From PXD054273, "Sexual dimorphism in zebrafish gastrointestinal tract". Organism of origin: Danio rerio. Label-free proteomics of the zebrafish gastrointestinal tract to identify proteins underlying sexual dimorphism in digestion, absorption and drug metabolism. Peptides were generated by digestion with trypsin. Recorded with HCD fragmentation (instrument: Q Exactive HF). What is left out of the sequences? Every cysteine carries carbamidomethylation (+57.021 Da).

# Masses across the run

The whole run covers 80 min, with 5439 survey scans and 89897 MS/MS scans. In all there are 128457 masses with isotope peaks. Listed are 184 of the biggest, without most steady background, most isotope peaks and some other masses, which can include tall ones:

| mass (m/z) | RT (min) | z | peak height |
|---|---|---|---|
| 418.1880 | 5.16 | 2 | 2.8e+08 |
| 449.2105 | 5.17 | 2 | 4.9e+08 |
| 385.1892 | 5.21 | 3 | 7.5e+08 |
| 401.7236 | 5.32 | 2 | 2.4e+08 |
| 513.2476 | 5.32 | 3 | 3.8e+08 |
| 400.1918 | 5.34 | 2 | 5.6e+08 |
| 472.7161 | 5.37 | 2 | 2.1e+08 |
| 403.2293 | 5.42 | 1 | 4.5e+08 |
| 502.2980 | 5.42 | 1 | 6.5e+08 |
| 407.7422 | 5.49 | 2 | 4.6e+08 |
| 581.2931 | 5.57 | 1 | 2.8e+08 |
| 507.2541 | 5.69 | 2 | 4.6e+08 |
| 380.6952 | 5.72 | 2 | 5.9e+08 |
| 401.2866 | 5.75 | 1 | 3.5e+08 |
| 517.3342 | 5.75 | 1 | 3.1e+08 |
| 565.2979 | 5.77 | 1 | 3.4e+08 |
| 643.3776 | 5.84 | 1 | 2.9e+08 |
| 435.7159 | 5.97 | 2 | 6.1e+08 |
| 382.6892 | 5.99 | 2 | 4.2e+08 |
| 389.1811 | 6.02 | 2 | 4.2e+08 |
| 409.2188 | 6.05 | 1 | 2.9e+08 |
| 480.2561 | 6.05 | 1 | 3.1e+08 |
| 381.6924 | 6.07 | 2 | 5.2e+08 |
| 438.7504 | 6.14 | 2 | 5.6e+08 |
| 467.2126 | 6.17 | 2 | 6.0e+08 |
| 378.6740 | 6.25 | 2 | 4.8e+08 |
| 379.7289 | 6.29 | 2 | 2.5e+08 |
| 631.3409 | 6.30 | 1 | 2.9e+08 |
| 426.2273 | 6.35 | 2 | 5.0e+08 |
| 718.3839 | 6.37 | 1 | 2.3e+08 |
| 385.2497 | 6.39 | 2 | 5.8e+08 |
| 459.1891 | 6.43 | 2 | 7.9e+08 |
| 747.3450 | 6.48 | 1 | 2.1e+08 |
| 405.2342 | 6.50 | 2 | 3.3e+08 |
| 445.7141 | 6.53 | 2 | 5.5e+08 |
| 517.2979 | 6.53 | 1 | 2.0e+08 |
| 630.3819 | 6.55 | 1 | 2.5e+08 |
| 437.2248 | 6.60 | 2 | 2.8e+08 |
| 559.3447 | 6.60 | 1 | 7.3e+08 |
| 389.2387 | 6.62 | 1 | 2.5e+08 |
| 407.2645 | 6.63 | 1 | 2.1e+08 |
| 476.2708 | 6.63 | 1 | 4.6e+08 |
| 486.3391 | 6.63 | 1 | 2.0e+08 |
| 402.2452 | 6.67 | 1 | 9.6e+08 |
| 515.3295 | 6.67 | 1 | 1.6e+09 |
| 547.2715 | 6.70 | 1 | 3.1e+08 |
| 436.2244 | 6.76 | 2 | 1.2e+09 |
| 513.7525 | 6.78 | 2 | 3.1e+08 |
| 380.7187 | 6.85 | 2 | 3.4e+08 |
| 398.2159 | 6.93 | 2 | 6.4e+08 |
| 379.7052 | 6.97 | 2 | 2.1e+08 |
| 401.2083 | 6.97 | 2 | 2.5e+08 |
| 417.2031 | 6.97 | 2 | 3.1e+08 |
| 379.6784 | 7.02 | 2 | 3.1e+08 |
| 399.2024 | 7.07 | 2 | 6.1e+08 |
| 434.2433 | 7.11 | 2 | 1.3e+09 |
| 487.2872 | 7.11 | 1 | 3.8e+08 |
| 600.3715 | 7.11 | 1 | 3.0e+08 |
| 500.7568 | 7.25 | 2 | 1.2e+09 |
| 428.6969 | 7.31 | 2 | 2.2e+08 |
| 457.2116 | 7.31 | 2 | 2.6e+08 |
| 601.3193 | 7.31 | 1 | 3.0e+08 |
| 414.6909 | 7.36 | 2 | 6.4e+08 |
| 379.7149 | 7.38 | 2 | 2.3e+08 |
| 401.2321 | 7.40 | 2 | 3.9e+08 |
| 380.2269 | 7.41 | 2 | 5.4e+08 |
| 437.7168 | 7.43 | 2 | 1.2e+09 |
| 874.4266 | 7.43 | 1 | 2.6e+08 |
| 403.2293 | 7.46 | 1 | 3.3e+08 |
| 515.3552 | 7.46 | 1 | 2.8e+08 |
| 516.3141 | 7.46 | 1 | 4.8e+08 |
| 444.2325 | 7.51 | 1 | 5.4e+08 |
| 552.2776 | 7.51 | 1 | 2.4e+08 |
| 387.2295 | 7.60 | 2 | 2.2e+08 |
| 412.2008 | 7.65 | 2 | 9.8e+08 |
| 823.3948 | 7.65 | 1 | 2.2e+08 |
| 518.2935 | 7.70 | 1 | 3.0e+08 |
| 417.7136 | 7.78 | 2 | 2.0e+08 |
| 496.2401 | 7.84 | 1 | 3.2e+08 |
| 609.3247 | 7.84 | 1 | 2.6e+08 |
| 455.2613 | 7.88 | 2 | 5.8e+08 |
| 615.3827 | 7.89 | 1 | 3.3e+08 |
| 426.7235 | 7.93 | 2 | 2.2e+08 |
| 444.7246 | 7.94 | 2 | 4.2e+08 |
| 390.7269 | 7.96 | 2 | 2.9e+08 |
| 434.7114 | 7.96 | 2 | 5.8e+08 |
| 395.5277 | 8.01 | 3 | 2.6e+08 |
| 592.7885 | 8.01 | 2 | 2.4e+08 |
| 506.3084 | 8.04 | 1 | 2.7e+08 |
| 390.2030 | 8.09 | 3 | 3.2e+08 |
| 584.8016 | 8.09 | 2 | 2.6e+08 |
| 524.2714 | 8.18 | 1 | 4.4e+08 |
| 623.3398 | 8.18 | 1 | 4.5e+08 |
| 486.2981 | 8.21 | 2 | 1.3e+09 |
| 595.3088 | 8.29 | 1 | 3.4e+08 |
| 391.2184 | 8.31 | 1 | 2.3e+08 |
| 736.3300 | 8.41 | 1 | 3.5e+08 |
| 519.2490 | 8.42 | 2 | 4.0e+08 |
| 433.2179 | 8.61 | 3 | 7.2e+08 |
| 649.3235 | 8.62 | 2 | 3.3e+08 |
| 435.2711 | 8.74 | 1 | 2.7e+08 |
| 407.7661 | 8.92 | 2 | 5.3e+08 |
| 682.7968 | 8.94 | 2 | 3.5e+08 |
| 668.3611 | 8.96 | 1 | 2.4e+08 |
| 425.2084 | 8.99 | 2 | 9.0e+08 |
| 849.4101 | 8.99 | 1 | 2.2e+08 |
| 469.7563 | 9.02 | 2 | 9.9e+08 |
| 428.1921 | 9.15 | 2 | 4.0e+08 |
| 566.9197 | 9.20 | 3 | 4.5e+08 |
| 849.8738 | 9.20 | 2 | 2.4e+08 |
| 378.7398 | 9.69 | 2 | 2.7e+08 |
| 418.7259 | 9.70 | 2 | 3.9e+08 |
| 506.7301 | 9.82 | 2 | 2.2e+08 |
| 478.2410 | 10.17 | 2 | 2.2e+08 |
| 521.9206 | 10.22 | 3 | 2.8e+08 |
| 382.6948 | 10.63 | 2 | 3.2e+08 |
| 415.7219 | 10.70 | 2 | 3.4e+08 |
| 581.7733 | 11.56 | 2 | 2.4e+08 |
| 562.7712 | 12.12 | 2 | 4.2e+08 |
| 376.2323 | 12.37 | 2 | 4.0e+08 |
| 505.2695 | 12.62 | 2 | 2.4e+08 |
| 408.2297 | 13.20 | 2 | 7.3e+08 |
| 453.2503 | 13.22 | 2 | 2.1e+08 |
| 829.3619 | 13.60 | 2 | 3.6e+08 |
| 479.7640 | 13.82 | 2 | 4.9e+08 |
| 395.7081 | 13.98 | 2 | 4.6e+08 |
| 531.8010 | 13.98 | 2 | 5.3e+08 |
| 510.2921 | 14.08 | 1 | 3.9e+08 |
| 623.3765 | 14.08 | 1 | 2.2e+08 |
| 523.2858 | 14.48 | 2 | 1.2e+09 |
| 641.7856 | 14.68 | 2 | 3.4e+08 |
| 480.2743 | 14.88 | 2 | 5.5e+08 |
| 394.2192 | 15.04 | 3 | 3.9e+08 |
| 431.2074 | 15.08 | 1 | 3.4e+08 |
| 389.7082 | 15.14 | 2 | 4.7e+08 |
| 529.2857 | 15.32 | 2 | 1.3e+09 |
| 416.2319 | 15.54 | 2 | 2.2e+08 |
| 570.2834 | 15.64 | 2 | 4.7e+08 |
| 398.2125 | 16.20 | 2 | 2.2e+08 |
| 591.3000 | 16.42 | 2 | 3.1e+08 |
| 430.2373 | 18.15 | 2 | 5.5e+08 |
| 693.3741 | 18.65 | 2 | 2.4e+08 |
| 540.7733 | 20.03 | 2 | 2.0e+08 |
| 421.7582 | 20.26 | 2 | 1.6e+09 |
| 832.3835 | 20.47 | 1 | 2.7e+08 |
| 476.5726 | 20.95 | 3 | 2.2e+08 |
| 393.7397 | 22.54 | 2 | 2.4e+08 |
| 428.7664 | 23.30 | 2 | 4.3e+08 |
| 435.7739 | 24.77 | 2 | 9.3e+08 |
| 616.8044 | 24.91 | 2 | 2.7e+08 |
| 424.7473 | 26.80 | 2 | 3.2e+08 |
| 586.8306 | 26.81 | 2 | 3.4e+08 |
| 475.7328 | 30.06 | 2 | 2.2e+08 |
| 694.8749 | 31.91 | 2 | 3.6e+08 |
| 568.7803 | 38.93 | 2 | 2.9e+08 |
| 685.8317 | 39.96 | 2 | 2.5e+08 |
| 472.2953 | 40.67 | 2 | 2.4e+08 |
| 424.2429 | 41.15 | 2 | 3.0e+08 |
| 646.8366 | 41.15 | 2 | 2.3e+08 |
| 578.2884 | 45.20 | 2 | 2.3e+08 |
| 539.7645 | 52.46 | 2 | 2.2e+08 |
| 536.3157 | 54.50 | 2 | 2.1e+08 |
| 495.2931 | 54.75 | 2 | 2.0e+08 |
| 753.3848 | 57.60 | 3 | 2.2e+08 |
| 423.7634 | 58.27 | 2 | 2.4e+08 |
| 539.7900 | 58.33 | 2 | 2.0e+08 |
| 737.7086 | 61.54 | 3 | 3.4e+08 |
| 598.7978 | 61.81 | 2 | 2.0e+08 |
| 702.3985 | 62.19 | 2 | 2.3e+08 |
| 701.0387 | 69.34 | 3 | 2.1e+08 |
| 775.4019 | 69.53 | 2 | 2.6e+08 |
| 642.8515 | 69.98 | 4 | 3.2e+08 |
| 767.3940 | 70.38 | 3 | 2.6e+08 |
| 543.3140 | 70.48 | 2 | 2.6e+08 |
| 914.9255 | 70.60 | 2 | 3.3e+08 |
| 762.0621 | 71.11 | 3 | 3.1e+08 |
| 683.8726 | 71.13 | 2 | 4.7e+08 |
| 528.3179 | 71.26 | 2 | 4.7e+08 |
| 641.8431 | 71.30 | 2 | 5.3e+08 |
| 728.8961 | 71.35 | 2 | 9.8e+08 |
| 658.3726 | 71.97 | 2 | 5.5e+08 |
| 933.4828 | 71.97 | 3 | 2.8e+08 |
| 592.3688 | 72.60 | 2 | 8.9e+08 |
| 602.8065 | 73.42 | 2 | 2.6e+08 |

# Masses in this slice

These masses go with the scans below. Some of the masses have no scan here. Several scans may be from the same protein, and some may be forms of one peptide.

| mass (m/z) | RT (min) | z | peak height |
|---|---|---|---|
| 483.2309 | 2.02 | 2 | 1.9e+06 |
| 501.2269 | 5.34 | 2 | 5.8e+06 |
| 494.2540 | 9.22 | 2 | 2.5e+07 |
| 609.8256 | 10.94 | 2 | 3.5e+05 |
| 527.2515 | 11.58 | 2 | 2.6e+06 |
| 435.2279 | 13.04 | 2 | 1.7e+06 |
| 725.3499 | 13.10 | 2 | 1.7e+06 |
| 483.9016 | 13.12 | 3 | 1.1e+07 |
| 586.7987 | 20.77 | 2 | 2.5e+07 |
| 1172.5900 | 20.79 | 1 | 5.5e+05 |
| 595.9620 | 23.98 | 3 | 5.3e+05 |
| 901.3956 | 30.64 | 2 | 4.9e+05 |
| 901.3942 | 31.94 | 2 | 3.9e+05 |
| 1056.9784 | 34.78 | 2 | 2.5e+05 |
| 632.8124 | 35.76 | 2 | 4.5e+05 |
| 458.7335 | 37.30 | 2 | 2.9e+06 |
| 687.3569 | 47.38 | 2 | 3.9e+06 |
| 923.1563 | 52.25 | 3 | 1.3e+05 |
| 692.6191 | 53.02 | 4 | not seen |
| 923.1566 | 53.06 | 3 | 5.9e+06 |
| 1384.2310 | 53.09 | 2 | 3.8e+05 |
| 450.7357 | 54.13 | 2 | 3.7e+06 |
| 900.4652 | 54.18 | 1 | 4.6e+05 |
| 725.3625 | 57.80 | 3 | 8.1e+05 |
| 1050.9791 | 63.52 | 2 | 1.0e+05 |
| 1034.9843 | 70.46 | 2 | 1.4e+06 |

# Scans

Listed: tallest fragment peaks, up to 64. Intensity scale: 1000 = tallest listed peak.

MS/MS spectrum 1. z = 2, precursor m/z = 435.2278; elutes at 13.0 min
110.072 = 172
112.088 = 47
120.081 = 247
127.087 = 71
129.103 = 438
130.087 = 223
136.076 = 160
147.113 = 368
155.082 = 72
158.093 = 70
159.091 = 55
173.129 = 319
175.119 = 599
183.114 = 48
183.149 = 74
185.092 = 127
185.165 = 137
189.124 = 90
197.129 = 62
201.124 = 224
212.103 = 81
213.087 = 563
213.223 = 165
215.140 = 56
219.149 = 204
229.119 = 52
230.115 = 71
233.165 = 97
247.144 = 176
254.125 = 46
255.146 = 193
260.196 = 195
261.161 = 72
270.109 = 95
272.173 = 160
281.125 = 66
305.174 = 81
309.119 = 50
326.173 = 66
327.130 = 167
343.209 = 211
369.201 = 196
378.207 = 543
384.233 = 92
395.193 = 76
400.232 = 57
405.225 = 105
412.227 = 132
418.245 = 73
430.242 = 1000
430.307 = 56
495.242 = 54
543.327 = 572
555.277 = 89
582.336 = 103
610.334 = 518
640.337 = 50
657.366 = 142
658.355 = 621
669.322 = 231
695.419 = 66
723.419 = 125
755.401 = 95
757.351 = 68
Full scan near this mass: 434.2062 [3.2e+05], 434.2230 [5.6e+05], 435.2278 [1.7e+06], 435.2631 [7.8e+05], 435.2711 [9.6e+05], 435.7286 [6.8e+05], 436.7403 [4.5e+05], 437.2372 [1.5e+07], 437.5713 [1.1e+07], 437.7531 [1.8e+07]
Peptide matches: {"GGPDLSAPR": 0.99}
Source protein: Cubilin (cubn, A0A8M9PME6)
Matched peaks:
ion	m/z
y4+	430.242
y6+	658.355
y1+	175.119
y5+	543.327
int. PD	213.087
y7++	378.207
int. LS-CO	173.129
int. LS	201.124
y3+	343.209
y7-H2O++	369.201
y2-NH3+	255.146
b4+	327.130
y2+	272.173
y4-H2O+	412.227
int. PD-CO	185.092
int. GPD	270.109
y7+	755.401
b3+	212.103
int. GP	155.082
int. GP-CO	127.087
y1-NH3+	158.093
int. PDL	326.173
int. DL	229.119
b4-H2O+	309.119
y6-H2O+	640.337
int. LS-H2O	183.114
imm. R-NH3	112.088

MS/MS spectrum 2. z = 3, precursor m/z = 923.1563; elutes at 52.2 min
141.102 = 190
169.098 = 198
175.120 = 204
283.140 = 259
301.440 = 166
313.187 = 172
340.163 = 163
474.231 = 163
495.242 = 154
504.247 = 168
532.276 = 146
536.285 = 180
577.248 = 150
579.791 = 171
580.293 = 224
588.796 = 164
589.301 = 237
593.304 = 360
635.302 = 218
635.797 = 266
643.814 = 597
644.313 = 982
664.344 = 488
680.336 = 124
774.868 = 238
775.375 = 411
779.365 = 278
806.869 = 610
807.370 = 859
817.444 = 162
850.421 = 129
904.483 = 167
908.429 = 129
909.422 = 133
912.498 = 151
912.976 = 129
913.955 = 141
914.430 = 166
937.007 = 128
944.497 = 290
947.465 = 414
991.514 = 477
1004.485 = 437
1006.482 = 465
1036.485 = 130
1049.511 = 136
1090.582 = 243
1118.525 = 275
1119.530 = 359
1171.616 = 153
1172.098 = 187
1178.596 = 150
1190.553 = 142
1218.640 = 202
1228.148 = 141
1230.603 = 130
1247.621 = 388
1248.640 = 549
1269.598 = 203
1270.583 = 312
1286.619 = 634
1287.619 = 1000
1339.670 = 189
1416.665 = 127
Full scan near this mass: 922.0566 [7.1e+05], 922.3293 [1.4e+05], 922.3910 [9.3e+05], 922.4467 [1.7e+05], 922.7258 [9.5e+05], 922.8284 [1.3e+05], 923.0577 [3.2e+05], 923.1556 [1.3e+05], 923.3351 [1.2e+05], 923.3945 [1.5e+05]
Peptide matches: {"LAQLCTTRPPSNPLQVSSTGNAVTVR": 0.90}
Source protein: Cubilin (cubn, A0A8M9PME6)
Matched peaks:
ion	m/z
y10+	991.514
b24++	1247.621
b8+	944.497
y11+	1090.582
y1+	175.120
y12+	1218.640
b12+	1339.670
b3+	313.187
y9+	904.483
y8+	817.444
y22++	1171.616
y18++	912.498
y23++	1228.148

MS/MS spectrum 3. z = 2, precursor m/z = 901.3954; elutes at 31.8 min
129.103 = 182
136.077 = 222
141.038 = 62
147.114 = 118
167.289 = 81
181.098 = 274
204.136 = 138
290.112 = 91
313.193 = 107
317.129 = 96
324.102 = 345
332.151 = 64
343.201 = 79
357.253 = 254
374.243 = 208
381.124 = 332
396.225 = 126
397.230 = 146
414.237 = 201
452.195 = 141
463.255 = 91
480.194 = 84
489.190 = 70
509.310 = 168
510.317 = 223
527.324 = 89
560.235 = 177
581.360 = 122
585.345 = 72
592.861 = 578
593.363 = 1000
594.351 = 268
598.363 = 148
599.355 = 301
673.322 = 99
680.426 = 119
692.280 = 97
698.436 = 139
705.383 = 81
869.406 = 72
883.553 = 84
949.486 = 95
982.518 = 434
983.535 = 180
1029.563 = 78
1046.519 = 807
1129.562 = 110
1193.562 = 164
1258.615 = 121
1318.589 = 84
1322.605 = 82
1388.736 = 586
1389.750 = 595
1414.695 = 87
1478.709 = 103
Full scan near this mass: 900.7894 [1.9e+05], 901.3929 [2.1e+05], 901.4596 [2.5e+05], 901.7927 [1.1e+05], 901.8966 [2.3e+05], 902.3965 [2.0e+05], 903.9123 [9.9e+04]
Peptide matches: {"YCGVEM[+15.9949]PPM[+15.9949]LESTQK": 0.99}
Source protein: Cubilin (cubn, A0A8M9PME6)
Matched peaks:
ion	m/z
y9+	1046.519
b2+	324.102
b3+	381.124
imm. Y	136.077
y1-H2O+	129.103
y10+	1193.562
y11-CH4SO+	1258.615
y1+	147.114
y10-CH4SO+	1129.562
y13+	1478.709
b6-CH4SO+	692.280
int. CGV	317.129
y4+	463.255
y13-CH4SO+	1414.695
b4+	480.194
y11+	1322.605
y6+	705.383
parent-CH4SO++	869.406
int. M[+15.9949]PPM[+15.9949]	489.190

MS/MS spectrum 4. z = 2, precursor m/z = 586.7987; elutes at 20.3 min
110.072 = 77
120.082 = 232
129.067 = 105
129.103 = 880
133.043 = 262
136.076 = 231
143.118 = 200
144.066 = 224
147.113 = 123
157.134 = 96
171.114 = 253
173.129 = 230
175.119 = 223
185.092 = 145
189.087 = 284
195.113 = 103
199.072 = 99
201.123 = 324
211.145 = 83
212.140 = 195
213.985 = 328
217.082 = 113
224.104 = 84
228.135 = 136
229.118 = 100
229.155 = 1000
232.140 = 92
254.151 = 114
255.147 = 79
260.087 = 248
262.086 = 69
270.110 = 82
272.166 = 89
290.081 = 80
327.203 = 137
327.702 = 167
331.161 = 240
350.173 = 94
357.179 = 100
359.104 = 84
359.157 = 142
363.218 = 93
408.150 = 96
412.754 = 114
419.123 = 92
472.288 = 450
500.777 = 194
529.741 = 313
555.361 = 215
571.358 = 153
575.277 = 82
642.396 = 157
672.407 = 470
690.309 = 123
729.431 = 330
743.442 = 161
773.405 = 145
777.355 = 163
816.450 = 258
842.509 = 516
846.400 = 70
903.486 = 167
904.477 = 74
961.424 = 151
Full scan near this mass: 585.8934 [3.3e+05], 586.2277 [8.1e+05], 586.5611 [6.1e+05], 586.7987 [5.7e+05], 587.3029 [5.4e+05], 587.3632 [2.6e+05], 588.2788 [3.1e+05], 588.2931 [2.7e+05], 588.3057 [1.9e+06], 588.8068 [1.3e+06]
Peptide matches: {"DGPSSSSPLIGR": 0.90}
Source protein: Cubilin (cubn, A0A8M9PME6)
Matched peaks:
ion	m/z
y7+	729.431
y8+	816.450
y1+	175.119
y5+	555.361
y10++	500.777
y9+	903.486
y6+	642.396
y2+	232.140
b3+	270.110

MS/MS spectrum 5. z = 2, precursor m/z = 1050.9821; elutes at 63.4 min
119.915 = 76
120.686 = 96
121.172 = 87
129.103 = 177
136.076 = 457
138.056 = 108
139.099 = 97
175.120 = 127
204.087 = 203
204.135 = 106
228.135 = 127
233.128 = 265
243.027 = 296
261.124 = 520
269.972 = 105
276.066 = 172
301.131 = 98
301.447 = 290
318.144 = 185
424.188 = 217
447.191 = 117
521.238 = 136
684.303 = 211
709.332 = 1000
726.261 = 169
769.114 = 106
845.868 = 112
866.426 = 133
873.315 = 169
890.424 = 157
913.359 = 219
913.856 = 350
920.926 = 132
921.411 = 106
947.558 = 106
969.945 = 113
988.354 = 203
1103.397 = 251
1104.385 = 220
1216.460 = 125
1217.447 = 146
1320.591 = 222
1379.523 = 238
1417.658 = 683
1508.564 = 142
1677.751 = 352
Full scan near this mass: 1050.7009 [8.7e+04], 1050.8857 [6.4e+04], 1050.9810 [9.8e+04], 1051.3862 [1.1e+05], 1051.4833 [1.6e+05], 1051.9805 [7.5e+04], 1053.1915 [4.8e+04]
Peptide matches: {"YPYPYPPNQDCSW[+31.9898]IIR": 0.35}
Source protein: Cubilin (cubn, A0A8M9PME6), if the peptide is right
Matched peaks:
ion	m/z
y11++	709.332
y11+	1417.658
b2+	261.124
imm. Y	136.076
y13+	1677.751
a2+	233.128
y10+	1320.591
b3+	424.188
b5+	684.303
int. DC	276.066
b4+	521.238
y6+	866.426
y14++	920.926
y1+	175.120

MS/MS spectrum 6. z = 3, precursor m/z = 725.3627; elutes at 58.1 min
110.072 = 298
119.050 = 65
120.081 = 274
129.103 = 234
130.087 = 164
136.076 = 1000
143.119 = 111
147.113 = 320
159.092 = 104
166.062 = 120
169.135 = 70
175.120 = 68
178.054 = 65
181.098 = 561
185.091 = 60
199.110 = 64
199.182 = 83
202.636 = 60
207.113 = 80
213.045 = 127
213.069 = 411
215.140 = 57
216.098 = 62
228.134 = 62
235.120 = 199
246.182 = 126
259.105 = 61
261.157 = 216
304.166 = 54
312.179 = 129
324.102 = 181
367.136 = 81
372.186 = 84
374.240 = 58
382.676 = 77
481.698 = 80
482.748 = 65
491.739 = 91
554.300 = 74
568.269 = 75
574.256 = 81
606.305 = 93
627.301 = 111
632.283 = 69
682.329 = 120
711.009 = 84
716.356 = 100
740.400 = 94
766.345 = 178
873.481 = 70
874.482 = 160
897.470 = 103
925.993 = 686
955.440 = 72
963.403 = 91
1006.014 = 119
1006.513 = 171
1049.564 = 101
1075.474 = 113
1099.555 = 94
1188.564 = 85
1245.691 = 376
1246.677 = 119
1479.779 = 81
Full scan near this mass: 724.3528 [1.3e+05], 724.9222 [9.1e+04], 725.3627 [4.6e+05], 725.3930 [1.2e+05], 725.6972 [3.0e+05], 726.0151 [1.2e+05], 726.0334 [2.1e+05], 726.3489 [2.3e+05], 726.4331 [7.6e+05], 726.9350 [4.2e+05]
Peptide matches: {"YCGSNLPHPVTSLSNAMVVK": 0.90}
Source protein: Cubilin (cubn, A0A8M9PME6)
Matched peaks:
ion	m/z
imm. Y	136.076
y18++	925.993
y12+	1245.691
y1+	147.113
imm. H	110.072
y1-H2O+	129.103
b2+	324.102
y19++ iso1	1006.513
y1-NH3+	130.087
y2+	246.182
y19++	1006.014
y17++	897.470
y10+	1049.564
y14++	740.400
int. GSNL	372.186
y14+	1479.779
int. GSN	259.105

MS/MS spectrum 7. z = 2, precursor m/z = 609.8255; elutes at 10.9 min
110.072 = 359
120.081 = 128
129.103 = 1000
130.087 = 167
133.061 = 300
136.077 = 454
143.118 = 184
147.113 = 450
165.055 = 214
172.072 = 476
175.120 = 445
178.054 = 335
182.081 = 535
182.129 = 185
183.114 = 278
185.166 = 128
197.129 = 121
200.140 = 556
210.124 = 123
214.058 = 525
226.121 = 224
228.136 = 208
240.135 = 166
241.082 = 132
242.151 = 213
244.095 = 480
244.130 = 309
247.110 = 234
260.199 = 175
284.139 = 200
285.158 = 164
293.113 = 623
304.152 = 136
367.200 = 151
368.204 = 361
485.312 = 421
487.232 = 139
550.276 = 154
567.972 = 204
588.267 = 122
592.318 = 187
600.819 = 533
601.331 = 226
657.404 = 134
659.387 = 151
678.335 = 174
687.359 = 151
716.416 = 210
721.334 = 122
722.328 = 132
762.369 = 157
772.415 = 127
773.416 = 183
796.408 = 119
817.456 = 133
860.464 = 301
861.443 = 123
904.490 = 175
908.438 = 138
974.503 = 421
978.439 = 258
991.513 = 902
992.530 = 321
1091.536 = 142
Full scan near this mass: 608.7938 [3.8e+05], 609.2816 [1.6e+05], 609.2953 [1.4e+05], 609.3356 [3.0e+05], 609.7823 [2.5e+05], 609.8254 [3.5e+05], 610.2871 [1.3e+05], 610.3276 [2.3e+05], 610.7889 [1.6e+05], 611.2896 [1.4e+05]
Against scan 2, this peptide measures about 1548.81 Da lighter. Recurring here: that scan's y1+, y8+, y9+ and y10+.
Peptide matches: {"QVSSTGNAVTVR": 0.99}
Source protein: Cubilin (cubn, A0A8M9PME6)
Matched peaks:
ion	m/z
y10+	991.513
a2+	200.140
parent-H2O++	600.819
y1+	175.120
y10-NH3+	974.503
y7+	716.416
b2+	228.136
y9+	904.490
int. NAV	285.158
y6+	659.387
y8+	817.456
b2-H2O+	210.124

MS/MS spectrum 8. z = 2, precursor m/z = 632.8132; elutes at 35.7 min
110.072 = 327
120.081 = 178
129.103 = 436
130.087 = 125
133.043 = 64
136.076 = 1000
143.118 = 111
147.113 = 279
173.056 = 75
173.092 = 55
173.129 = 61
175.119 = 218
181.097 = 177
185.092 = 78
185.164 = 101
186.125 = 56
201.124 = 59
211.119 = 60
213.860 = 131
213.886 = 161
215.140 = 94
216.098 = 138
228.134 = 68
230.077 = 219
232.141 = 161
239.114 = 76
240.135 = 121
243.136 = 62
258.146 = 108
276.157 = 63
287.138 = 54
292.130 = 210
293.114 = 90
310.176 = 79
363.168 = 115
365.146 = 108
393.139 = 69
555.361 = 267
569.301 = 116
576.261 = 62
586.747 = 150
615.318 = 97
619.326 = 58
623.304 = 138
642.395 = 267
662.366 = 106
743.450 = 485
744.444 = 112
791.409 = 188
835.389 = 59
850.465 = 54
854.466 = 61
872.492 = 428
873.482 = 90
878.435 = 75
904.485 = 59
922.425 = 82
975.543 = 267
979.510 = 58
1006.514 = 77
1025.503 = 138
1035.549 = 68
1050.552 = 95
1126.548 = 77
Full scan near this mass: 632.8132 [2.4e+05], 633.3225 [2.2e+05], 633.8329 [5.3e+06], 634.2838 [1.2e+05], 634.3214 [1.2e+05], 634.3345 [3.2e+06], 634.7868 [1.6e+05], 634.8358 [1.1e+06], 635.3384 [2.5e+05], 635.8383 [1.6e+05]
Peptide matches: {"DGGYETSPLIGR": 0.99}
Source protein: Cubilin (cubn, A0A8M9PME6)
Matched peaks:
ion	m/z
imm. Y	136.076
y7+	743.450
y8+	872.492
y5+	555.361
y6+	642.395
b3+	230.077
y1+	175.119
y2+	232.141
a4+	365.146
b2+	173.056
b4+	393.139
y9+	1035.549
y8-H2O+	854.466
Probable second peptide in the scan: TNAENEFVTIK [z=2] - y1+ 147.113, b2+ 216.098, b3+ 287.138, y7+ 850.465, y8+ 979.510, y9+ 1050.552

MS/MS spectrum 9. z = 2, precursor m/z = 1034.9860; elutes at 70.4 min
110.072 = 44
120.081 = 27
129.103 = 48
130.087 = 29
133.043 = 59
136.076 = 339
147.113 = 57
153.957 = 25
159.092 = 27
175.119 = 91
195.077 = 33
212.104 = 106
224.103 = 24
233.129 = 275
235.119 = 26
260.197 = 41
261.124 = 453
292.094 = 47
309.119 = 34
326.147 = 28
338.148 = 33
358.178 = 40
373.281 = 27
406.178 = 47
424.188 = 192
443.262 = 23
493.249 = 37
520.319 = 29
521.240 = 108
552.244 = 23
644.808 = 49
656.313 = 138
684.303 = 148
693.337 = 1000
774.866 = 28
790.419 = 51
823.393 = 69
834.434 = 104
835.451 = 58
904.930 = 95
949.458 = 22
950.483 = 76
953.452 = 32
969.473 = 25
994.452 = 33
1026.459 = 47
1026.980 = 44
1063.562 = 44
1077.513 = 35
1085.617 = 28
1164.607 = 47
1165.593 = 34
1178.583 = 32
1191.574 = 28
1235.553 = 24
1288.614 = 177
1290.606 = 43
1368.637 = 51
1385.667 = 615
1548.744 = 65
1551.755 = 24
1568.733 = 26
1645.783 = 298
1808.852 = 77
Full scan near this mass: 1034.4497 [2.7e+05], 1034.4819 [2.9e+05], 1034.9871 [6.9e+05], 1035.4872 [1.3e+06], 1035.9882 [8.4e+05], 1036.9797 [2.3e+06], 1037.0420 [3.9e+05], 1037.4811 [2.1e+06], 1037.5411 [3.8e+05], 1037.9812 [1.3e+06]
Peptide matches: {"YPYPYPPNQDCSWIIR": 0.99}
Source protein: Cubilin (cubn, A0A8M9PME6)
Matched peaks:
ion	m/z
y11++	693.337
y11+	1385.667
b2+	261.124
imm. Y	136.076
y13+	1645.783
a2+	233.129
b3+	424.188
y10+	1288.614
b5+	684.303
a5+	656.313
b4+	521.240
int. PN	212.104
y6+	834.434
y14++	904.930
y1+	175.119
y14+	1808.852
y13++	823.393
y12+	1548.744
imm. C(cam)	133.043
y11-NH3+	1368.637
y10++	644.808
b3-H2O+	406.178
int. PYP	358.178
a4+	493.249
y8+	1077.513
y15++	953.452
y12++	774.866
y9+	1191.574
imm. W	159.092
b10+	1235.553
int. PPNQD	552.244
y7+	949.458

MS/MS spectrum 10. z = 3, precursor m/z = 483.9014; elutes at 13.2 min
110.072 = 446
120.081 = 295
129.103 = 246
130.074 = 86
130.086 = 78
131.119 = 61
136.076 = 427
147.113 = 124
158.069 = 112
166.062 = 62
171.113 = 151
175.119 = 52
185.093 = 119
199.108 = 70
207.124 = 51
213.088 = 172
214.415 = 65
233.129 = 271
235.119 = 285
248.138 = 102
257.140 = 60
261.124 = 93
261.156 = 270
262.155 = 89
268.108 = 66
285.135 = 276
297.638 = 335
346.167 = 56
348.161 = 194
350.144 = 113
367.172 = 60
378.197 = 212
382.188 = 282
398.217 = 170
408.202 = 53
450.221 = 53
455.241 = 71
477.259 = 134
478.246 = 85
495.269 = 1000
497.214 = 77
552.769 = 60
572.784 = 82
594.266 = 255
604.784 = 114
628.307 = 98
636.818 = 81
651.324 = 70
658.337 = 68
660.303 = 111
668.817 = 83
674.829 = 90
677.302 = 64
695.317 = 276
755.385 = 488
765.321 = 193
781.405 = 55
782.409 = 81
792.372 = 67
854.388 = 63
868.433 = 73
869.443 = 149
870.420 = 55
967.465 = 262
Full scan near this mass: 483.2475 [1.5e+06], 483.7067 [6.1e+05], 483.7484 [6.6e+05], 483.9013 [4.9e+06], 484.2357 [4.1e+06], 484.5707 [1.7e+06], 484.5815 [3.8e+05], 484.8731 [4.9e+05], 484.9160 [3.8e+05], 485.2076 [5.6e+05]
Peptide matches: {"TPFHPDPYPHNK": 0.99}
Source protein: Cubilin (cubn, A0A8M9PME6)
Matched peaks:
ion	m/z
y4+	495.269
y6+	755.385
imm. H	110.072
imm. Y	136.076
imm. F	120.081
int. HP	235.119
int. PFH	382.188
b6+	695.317
int. FH	285.135
int. PY-CO	233.129
y2+	261.156
y8+	967.465
int. PFHPD	594.266
y1-H2O+	129.103
y6++	378.197
b6++	348.161
int. PD	213.088
y3+	398.217
a2+	171.113
y4-H2O+	477.259
y1+	147.113
int. PD-CO	185.093
int. HPD	350.144
y4++	248.138
int. PY	261.124
y11++	674.829
y4-NH3+	478.246
y1-NH3+	130.086
int. FHPD	497.214
b2+	199.108
y5+	658.337
b7+	792.372
b6-H2O+	677.302
y9++	552.769
int. FH-CO	257.140
y7+	870.420
y11+++	450.221
int. HP-CO	207.124

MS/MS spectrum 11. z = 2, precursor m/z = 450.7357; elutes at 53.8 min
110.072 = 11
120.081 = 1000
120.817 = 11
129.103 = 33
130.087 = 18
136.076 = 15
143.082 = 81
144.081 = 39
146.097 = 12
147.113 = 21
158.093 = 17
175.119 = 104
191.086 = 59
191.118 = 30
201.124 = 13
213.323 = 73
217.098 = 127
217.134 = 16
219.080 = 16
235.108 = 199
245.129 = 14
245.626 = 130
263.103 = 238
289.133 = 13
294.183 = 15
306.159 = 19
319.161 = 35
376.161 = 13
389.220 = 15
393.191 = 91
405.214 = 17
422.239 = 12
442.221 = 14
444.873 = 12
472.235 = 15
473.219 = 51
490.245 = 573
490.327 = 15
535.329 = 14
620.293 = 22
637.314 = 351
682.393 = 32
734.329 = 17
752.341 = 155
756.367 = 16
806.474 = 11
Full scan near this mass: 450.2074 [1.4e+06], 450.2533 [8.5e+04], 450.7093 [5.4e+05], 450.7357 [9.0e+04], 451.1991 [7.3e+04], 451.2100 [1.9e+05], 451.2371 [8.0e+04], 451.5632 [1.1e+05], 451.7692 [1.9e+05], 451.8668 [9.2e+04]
Peptide matches: {"SMFIQFK": 0.98}
Source protein: Cubilin (cubn, A0A8M9PME6)
Matched peaks:
ion	m/z
imm. F	120.081
a2+	191.086
y1-H2O+	129.103
y5+	682.393
y1+	147.113
y1-NH3+	130.087
y3-NH3+	405.214
b2+	219.080
y2+	294.183
int. FIQ	389.220
y4+	535.329
parent-NH3++	442.221
y3+	422.239

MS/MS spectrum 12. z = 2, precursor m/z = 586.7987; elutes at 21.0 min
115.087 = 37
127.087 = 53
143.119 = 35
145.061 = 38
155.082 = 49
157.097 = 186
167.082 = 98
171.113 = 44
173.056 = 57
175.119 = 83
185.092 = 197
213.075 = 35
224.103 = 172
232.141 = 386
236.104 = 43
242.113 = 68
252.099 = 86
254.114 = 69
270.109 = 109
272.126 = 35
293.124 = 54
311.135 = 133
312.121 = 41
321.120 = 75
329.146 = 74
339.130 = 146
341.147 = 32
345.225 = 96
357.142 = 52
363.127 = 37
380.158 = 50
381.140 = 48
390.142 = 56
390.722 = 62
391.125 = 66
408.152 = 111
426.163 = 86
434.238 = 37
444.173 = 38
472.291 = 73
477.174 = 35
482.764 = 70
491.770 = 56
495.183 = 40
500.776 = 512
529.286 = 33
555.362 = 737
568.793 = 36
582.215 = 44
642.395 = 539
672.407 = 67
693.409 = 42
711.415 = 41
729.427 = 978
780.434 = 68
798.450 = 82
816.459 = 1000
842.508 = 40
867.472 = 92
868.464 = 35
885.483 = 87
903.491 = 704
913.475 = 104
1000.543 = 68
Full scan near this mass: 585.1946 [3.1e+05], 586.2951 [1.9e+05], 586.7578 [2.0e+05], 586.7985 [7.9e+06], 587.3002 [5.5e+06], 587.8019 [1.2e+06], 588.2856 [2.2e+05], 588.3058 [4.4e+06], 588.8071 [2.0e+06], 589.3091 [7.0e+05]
The same precursor as scan 4. The peaks in common include scan 4's y1+, y2+, y5+, y6+, y7+, y8+, y9+ and y10++.
Peptide matches: {"DGPSSSSPLIGR": 0.99}
Source protein: Cubilin (cubn, A0A8M9PME6)
Matched peaks:
ion	m/z
y8+	816.459
y7+	729.427
y5+	555.362
y9+	903.491
y6+	642.395
y10++	500.776
y2+	232.141
int. PS	185.092
int. PS-CO	157.097
b4-H2O+	339.130
b3+	270.109
int. PS-H2O	167.082
y3+	345.225
y9-H2O+	885.483
b5-H2O+	426.163
b3-H2O+	252.099
y1+	175.119
y8-H2O+	798.450
a4+	329.146
int. PSS-H2O	254.114
y10+	1000.543
a3+	242.113
b2+	173.056
y10-H2O++	491.770
int. GP-CO	127.087
b4+	357.142
int. GP	155.082
int. IG	171.113
y7-H2O+	711.415
b5+	444.173
a2+	145.061
int. IG-CO	143.119
int. PSS	272.126
y11++	529.286

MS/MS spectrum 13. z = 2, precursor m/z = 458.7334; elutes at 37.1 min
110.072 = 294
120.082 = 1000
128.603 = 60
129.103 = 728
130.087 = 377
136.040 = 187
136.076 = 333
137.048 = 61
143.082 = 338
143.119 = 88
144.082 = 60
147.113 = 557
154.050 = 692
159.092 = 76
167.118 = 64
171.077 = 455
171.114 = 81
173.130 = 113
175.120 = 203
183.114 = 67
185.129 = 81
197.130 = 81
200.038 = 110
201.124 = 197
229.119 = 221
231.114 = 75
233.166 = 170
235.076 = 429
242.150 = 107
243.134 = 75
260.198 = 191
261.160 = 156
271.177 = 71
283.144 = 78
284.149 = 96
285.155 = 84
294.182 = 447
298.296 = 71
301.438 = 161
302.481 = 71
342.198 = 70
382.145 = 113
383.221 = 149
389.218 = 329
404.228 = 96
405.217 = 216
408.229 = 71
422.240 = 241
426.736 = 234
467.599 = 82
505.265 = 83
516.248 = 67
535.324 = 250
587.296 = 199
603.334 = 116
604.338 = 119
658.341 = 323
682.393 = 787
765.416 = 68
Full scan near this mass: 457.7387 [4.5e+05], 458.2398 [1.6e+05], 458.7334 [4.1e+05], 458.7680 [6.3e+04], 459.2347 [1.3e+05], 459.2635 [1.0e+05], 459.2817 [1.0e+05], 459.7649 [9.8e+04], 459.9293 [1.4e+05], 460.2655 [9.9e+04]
Against scan 11, the neutral mass is about 16.00 Da heavier. Shared peaks include that scan's y1+, y2+, y3+, y4+ and y5+. Moved by the same mass: that scan's b2+ to 235.076.
Peptide matches: {"SM[+15.9949]FIQFK": 0.99}
Source protein: Cubilin (cubn, A0A8M9PME6)
Matched peaks:
ion	m/z
imm. F	120.082
y5+	682.393
y1-H2O+	129.103
y1+	147.113
b2-CH4SO+	171.077
y2+	294.182
b2+	235.076
y1-NH3+	130.087
int. FIQ	389.218
y4+	535.324
y3+	422.240
parent-CH4SO++	426.736
y3-NH3+	405.217
b3+	382.145
y3-H2O+	404.228

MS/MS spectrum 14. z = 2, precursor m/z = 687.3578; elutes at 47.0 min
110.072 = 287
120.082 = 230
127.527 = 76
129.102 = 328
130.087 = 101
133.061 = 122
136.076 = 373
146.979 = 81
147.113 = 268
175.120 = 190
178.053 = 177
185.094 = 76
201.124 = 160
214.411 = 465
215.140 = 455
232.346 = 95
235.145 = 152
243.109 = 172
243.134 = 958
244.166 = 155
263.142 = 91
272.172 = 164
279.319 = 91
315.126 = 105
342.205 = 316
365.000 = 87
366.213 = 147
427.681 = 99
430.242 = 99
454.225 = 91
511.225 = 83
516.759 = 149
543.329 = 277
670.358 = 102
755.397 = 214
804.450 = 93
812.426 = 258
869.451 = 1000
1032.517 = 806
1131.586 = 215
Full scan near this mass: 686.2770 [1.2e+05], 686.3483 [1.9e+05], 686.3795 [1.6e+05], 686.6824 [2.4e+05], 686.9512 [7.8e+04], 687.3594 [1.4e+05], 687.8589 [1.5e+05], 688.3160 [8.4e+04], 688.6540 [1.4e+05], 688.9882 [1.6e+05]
Compared with scan 1, the neutral mass is about 504.26 Da heavier. Shared peaks include scan 1's y1+, y2+, y4+, y5+ and y7+.
Peptide matches: {"LEVYGGPDLSAPR": 0.99}
Source protein: Cubilin (cubn, A0A8M9PME6)
Matched peaks:
ion	m/z
y9+	869.451
b2+	243.134
y10+	1032.517
a2+	215.140
imm. Y	136.076
b3+	342.205
y5+	543.329
y8+	812.426
y11+	1131.586
y7+	755.397
y1+	175.120
y2+	272.172
int. LS	201.124
int. VY-CO	235.145
y10++	516.759
y4+	430.242
int. VY	263.142

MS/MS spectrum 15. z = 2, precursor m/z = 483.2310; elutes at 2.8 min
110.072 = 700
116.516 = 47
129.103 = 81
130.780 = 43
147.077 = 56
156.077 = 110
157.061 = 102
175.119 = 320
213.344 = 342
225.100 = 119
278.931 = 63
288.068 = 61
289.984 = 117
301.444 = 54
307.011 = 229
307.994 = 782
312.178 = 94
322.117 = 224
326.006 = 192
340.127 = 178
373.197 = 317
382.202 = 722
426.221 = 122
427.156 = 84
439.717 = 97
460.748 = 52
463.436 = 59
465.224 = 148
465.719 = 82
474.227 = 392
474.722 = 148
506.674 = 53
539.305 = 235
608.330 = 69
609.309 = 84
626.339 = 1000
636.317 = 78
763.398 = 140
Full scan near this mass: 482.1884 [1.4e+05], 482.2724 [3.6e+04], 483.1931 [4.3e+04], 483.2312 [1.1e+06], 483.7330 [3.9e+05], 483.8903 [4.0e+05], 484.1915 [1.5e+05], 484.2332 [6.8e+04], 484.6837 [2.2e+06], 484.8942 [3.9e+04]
Peptide matches: {"SDHSLNHR": 0.99}
Source protein: Cubilin (cubn, A0A8M9PME6)
Matched peaks:
ion	m/z
y5+	626.339
y6++	382.202
imm. H	110.072
parent-H2O++	474.227
y1+	175.119
y6-H2O++	373.197
y4+	539.305
b3-H2O+	322.117
b3+	340.127
parent-NH3++	474.722
y6+	763.398
y3+	426.221
int. HS	225.100
y7++	439.717
y2+	312.178
b4+	427.156
y5-NH3+	609.309
y5-H2O+	608.330

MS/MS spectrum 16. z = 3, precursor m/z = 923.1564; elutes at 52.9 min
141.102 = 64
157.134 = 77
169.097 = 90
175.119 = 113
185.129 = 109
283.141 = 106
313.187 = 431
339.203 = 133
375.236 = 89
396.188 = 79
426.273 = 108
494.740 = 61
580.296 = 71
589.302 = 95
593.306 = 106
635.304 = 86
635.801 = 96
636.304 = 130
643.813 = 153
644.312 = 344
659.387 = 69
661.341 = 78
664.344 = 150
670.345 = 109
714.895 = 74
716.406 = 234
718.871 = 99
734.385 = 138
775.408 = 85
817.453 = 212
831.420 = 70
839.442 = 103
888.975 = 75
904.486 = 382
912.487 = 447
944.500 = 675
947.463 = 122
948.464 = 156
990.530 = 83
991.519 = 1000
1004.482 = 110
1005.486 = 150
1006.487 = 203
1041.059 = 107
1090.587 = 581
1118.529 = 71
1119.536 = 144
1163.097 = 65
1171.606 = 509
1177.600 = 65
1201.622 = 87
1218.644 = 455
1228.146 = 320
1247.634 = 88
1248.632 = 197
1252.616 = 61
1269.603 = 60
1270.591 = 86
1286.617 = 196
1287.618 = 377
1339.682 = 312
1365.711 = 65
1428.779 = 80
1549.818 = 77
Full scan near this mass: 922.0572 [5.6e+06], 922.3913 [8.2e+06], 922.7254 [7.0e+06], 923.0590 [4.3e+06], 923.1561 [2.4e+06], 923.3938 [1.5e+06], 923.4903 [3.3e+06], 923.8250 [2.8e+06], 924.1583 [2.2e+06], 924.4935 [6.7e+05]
Same precursor as scan 2. The peaks in common include scan 2's y8+, y9+, y10+, y11+, y12+, y18++, y22++ and y23++.
Peptide matches: {"LAQLCTTRPPSNPLQVSSTGNAVTVR": 0.99}
Source protein: Cubilin (cubn, A0A8M9PME6)
Matched peaks:
ion	m/z
y10+	991.519
b8+	944.500
y11+	1090.587
y22++	1171.606
y12+	1218.644
y18++	912.487
b3+	313.187
y9+	904.486
y23++	1228.146
b12+	1339.682
y7+	716.406
y8+	817.453
int. PLQ	339.203
y1+	175.119
b2+	185.129
b12++	670.345
b4+	426.273
y20++	1041.059
b15++	839.442
b13++	718.871
y3+	375.236
b24++	1247.634
y12-NH3+	1201.622
b14++	775.408
y19++	990.530
y14+	1428.779
int. PPSN	396.188
b12-H2O++	661.341
a2+	157.134
b14+	1549.818
b16++	888.975
y14++	714.895
y6+	659.387

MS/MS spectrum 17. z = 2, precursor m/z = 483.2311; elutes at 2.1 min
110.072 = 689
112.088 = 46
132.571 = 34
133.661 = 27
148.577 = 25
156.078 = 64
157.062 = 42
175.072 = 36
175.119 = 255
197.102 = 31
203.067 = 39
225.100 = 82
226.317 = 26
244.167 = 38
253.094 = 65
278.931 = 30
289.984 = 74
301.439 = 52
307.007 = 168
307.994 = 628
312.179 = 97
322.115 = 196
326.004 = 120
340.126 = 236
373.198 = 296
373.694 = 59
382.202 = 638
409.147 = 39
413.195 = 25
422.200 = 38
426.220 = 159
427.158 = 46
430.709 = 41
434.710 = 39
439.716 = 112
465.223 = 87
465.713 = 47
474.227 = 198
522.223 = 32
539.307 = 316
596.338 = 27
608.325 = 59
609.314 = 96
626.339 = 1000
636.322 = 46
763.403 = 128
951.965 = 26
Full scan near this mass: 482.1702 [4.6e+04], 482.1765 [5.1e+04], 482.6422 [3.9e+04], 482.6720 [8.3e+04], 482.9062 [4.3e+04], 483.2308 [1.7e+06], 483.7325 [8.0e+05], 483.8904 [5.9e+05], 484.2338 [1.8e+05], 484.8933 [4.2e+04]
The same precursor as scan 15. Recurring here: scan 15's y1+, y2+, y3+, y4+, y5+, y6+, y6++ and y7++.
Peptide matches: {"SDHSLNHR": 0.99}
Source protein: Cubilin (cubn, A0A8M9PME6)
Matched peaks:
ion	m/z
y5+	626.339
imm. H	110.072
y6++	382.202
y4+	539.307
y6-H2O++	373.198
y1+	175.119
b3+	340.126
parent-H2O++	474.227
b3-H2O+	322.115
y3+	426.220
y6+	763.403
y7++	439.716
y2+	312.179
y5-NH3+	609.314
int. HS	225.100
int. DH	253.094
y5-H2O+	608.325
imm. R-NH3	112.088
b4+	427.158
y7-H2O++	430.709
b2+	203.067
b4-H2O+	409.147
a2+	175.072
int. HS-CO	197.102

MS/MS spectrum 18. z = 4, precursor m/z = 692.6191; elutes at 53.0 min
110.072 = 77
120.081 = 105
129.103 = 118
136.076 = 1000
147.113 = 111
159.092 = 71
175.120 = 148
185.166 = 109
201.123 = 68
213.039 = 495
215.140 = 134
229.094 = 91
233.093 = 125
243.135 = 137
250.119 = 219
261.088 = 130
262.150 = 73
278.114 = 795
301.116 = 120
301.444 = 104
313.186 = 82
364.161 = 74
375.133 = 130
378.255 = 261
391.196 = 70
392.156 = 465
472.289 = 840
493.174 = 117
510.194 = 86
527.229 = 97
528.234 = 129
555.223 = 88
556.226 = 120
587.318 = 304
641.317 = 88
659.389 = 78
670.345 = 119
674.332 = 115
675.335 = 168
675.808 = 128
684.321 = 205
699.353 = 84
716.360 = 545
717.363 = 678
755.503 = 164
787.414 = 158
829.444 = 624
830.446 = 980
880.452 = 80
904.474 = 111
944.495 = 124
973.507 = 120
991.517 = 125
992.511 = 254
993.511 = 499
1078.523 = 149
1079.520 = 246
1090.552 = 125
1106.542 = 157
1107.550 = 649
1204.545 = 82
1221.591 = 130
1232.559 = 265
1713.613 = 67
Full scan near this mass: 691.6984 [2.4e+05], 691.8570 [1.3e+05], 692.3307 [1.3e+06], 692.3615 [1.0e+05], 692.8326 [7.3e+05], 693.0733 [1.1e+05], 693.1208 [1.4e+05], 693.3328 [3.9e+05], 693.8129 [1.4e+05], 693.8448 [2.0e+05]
Same neutral mass as scan 16, at another charge and at about the same time. Recurring here: scan 16's b3+, b8+, b12++, y1+, y6+, y9+ and y10+.
Peptide matches: {"LAQLCTTRPPSNPLQVSSTGNAVTVR": 0.90}
Source protein: Cubilin (cubn, A0A8M9PME6)
Matched peaks:
ion	m/z
b15-H2O++	830.446
y1+	175.120
y10+	991.517
b8+	944.495
y10-H2O+	973.507
b12++	670.345
y9+	904.474
b3+	313.186
b16-NH3++	880.452
y6+	659.389
Probable second peptide in the scan: YNNYLEDPLSR [z=2] - y2+ 262.150, b2+ 278.114, b3+ 392.156, y4+ 472.289, b4+ 555.223, y5+ 587.318, y6+ 716.360, y7+ 829.444, y8+ 992.511, y9+ 1106.542

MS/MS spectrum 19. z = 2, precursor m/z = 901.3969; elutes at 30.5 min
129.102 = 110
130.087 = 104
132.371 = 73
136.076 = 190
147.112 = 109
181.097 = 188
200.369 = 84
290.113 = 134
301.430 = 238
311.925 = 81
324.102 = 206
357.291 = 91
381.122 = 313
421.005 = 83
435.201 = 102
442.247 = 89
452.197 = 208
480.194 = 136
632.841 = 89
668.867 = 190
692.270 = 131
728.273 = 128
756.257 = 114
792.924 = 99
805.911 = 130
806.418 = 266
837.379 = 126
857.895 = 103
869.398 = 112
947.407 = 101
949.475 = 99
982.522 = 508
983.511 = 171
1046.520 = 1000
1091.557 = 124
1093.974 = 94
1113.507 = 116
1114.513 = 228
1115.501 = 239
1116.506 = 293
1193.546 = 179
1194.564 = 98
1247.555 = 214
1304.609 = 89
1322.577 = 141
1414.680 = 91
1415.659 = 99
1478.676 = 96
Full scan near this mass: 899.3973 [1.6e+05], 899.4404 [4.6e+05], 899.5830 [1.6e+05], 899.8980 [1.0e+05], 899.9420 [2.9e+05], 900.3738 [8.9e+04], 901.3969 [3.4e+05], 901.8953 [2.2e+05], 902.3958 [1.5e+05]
Same precursor as scan 3. The peaks in common include that scan's b2+, b3+, b4+, y1+, y9+, y10+ and y11+.
Peptide matches: {"YCGVEM[+15.9949]PPM[+15.9949]LESTQK": 0.99}
Source protein: Cubilin (cubn, A0A8M9PME6)
Matched peaks:
ion	m/z
y9+	1046.520
y9-CH4SO+	982.522
b3+	381.122
a4+	452.197
b2+	324.102
imm. Y	136.076
y10+	1193.546
y11+	1322.577
b4+	480.194
b6-CH4SO+	692.270
a6+	728.273
b6+	756.257
y1-H2O+	129.102
y1+	147.112
y1-NH3+	130.087
y8+	949.475
y13+	1478.676
y13-CH4SO+	1414.680
y11-H2O+	1304.609

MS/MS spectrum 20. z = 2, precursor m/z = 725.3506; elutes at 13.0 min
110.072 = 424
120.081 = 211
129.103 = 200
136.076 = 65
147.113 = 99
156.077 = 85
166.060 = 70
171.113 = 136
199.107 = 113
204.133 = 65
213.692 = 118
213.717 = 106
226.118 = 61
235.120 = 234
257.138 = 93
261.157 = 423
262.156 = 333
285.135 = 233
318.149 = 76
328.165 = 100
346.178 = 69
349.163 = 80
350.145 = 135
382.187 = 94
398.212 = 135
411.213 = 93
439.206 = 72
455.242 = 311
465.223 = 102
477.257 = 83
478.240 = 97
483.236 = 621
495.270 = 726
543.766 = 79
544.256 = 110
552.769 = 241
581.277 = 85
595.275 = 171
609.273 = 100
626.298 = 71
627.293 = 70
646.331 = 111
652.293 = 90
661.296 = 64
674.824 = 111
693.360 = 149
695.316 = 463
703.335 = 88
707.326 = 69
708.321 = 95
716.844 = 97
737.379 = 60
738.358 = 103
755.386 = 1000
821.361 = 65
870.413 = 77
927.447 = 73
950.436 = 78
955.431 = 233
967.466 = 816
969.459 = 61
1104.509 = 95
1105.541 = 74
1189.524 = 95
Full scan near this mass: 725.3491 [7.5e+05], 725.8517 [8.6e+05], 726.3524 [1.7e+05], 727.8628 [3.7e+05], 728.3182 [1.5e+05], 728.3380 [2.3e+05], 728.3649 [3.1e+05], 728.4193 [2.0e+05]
The same neutral mass as scan 10, at another charge and at about the same time. Recurring here: scan 10's y2+, y3+, y4+, y6+, y7+, y8+, y9++ and y11++.
Peptide matches: {"TPFHPDPYPHNK": 0.99}
Source protein: Cubilin (cubn, A0A8M9PME6)
Matched peaks:
ion	m/z
y6+	755.386
y8+	967.466
y4+	495.270
b4+	483.236
b6+	695.316
imm. H	110.072
y2+	261.157
a4+	455.242
y9++	552.769
int. HP	235.120
int. FH	285.135
b8+	955.431
imm. F	120.081
y1-H2O+	129.103
b10++	595.275
a2+	171.113
int. HPD	350.145
y3+	398.212
b2+	199.107
y11++	674.824
y9-NH3++	544.256
y6-NH3+	738.358
b4-H2O+	465.223
b3-H2O+	328.165
y1+	147.113
parent-NH3++	716.844
y4-NH3+	478.240
y9+	1104.509
b10+	1189.524
int. PFH	382.187
int. FH-CO	257.138
b11++	652.293
y4-H2O+	477.257
int. PHN	349.163
y9-H2O++	543.766
y8-NH3+	950.436
y7+	870.413
y10++	626.298
b3+	346.178
imm. Y	136.076

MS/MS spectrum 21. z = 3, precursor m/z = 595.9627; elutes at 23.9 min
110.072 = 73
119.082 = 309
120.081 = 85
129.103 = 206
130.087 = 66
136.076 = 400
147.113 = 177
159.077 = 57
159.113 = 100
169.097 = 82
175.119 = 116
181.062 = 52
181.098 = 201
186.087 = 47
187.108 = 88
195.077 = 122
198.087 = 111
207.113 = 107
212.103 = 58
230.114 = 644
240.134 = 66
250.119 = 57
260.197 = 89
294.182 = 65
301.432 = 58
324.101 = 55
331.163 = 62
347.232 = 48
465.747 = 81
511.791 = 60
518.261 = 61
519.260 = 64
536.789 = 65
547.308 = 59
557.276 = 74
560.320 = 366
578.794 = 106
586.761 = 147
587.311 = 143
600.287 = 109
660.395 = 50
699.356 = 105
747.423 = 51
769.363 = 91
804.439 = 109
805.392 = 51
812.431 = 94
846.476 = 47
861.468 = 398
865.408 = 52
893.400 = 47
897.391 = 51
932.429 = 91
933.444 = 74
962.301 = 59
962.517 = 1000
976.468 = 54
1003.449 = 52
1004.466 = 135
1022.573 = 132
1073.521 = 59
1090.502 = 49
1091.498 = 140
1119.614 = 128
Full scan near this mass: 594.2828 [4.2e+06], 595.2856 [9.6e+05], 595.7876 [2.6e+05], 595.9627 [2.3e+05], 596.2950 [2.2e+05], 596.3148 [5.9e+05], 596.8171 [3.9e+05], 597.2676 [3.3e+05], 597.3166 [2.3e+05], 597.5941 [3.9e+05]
Peptide matches: {"YCGTNAPPIIVSHSNR": 0.90}
Source protein: Cubilin (cubn, A0A8M9PME6)
Matched peaks:
ion	m/z
imm. Y	136.076
y10++	560.320
y11-NH3++	587.311
y9+	1022.573
y10+	1119.614
y1+	175.119
y5+	600.287
y6+	699.356
y7+	812.431
imm. H	110.072
y9++	511.791
b2+	324.101
Probable second peptide in the scan: TQTGGSLSAELK [z=2] - y1+ 147.113, b2+ 230.114, y2+ 260.197, b3+ 331.163, y5+ 547.308, y6+ 660.395, y7+ 747.423, y9+ 861.468, b10+ 932.429, y10+ 962.517

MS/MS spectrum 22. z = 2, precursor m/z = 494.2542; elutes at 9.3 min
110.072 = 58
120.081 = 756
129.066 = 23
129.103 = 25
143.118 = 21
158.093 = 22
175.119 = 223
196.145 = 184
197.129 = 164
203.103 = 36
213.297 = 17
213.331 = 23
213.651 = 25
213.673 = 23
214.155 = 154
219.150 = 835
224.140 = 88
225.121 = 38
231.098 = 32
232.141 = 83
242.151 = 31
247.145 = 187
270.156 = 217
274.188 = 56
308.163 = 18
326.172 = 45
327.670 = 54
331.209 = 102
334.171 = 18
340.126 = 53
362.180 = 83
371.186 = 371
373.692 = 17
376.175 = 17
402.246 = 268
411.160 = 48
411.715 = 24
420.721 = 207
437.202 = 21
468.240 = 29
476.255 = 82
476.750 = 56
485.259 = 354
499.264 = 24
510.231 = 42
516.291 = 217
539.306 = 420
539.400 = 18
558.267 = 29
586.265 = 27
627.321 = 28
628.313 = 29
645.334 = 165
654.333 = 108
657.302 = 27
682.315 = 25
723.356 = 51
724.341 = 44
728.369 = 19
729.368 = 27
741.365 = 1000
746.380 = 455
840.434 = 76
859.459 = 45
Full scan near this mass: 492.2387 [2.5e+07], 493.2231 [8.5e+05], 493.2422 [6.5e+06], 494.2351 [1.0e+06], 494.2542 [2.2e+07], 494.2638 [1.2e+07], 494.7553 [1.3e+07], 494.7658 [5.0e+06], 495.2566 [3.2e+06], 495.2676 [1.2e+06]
Peptide matches: {"FVSDHAVGR": 0.99}
Source protein: Cubilin (cubn, A0A8M9PME6)
Matched peaks:
ion	m/z
y7+	741.365
a2+	219.150
imm. F	120.081
y5+	539.306
y7++	371.186
y4+	402.246
y1+	175.119
y5++	270.156
y8++	420.721
b2+	247.145
y6+	654.333
y3+	331.209
y2+	232.141
y7-H2O++	362.180
y8+	840.434
imm. H	110.072
y6++	327.670
int. SDH	340.126
y7-H2O+	723.356
int. SDHA	411.160
y7-NH3+	724.341
a5+	558.267
b6+	657.302
b5+	586.265
y8-H2O++	411.715
y1-NH3+	158.093
Probable second peptide in the scan: QLTENQVR [z=2] - b2+ 242.151, y2+ 274.188, y4+ 516.291, y5+ 645.334, y6+ 746.380, y7+ 859.459

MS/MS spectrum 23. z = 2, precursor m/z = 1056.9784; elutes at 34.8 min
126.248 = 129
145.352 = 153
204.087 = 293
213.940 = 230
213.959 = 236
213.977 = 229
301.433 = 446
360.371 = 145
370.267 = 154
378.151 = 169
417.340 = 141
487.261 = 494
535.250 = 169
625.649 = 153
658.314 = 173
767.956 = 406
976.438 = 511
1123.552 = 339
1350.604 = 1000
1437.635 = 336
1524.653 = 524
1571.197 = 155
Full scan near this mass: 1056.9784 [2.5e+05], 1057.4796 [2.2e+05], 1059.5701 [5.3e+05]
Peptide matches: {"TSTGELSSPNYPDNYPTNR": 0.90}
Source protein: Cubilin (cubn, A0A8M9PME6)
Matched peaks:
ion	m/z
y11+	1350.604
y8+	976.438
y4+	487.261
y12+	1437.635

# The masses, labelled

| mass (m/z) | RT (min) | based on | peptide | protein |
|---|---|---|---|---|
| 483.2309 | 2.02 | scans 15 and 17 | SDHSLNHR | cubn |
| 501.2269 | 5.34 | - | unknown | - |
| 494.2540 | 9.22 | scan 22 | FVSDHAVGR | cubn |
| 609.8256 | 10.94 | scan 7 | QVSSTGNAVTVR | cubn |
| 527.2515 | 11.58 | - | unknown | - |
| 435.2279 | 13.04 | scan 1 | GGPDLSAPR | cubn |
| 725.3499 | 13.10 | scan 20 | TPFHPDPYPHNK | cubn |
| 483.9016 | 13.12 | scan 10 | TPFHPDPYPHNK | cubn |
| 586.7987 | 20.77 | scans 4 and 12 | DGPSSSSPLIGR | cubn |
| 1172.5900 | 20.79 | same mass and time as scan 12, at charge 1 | DGPSSSSPLIGR | cubn |
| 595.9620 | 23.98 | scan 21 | YCGTNAPPIIVSHSNR | cubn |
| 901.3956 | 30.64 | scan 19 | YCGVEM[+15.9949]PPM[+15.9949]LESTQK | cubn |
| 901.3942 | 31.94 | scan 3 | YCGVEM[+15.9949]PPM[+15.9949]LESTQK | cubn |
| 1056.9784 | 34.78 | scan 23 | TSTGELSSPNYPDNYPTNR | cubn |
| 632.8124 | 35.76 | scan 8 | DGGYETSPLIGR | cubn |
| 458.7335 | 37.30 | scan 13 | SM[+15.9949]FIQFK | cubn |
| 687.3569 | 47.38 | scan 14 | LEVYGGPDLSAPR | cubn |
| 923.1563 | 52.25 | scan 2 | LAQLCTTRPPSNPLQVSSTGNAVTVR | cubn |
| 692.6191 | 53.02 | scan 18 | LAQLCTTRPPSNPLQVSSTGNAVTVR | cubn |
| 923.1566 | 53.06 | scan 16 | LAQLCTTRPPSNPLQVSSTGNAVTVR | cubn |
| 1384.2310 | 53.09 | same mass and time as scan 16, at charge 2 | LAQLCTTRPPSNPLQVSSTGNAVTVR | cubn |
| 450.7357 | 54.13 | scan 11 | SMFIQFK | cubn |
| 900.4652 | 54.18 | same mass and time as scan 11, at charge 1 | SMFIQFK | cubn |
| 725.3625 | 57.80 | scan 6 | YCGSNLPHPVTSLSNAMVVK | cubn |
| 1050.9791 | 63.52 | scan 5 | YPYPYPPNQDCSW[+31.9898]IIR (only a guess) | cubn, if the peptide is right |
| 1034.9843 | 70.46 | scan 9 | YPYPYPPNQDCSWIIR | cubn |

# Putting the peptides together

- Scans 1, 2, 3, 4, 6, 7, 8, 9, 10, 11, 12, 13, 14, 15, 16, 17, 18, 19, 20, 21, 22 and 23: 15 peptides of Cubilin (cubn, A0A8M9PME6). These scans cover residues 836-847, 885-918, 1064-1082, 1120-1147, 1461-1499, 1618-1625, 1653-1668 and 1713-1741 of its 3626 residues. Scan 5 may belong here too.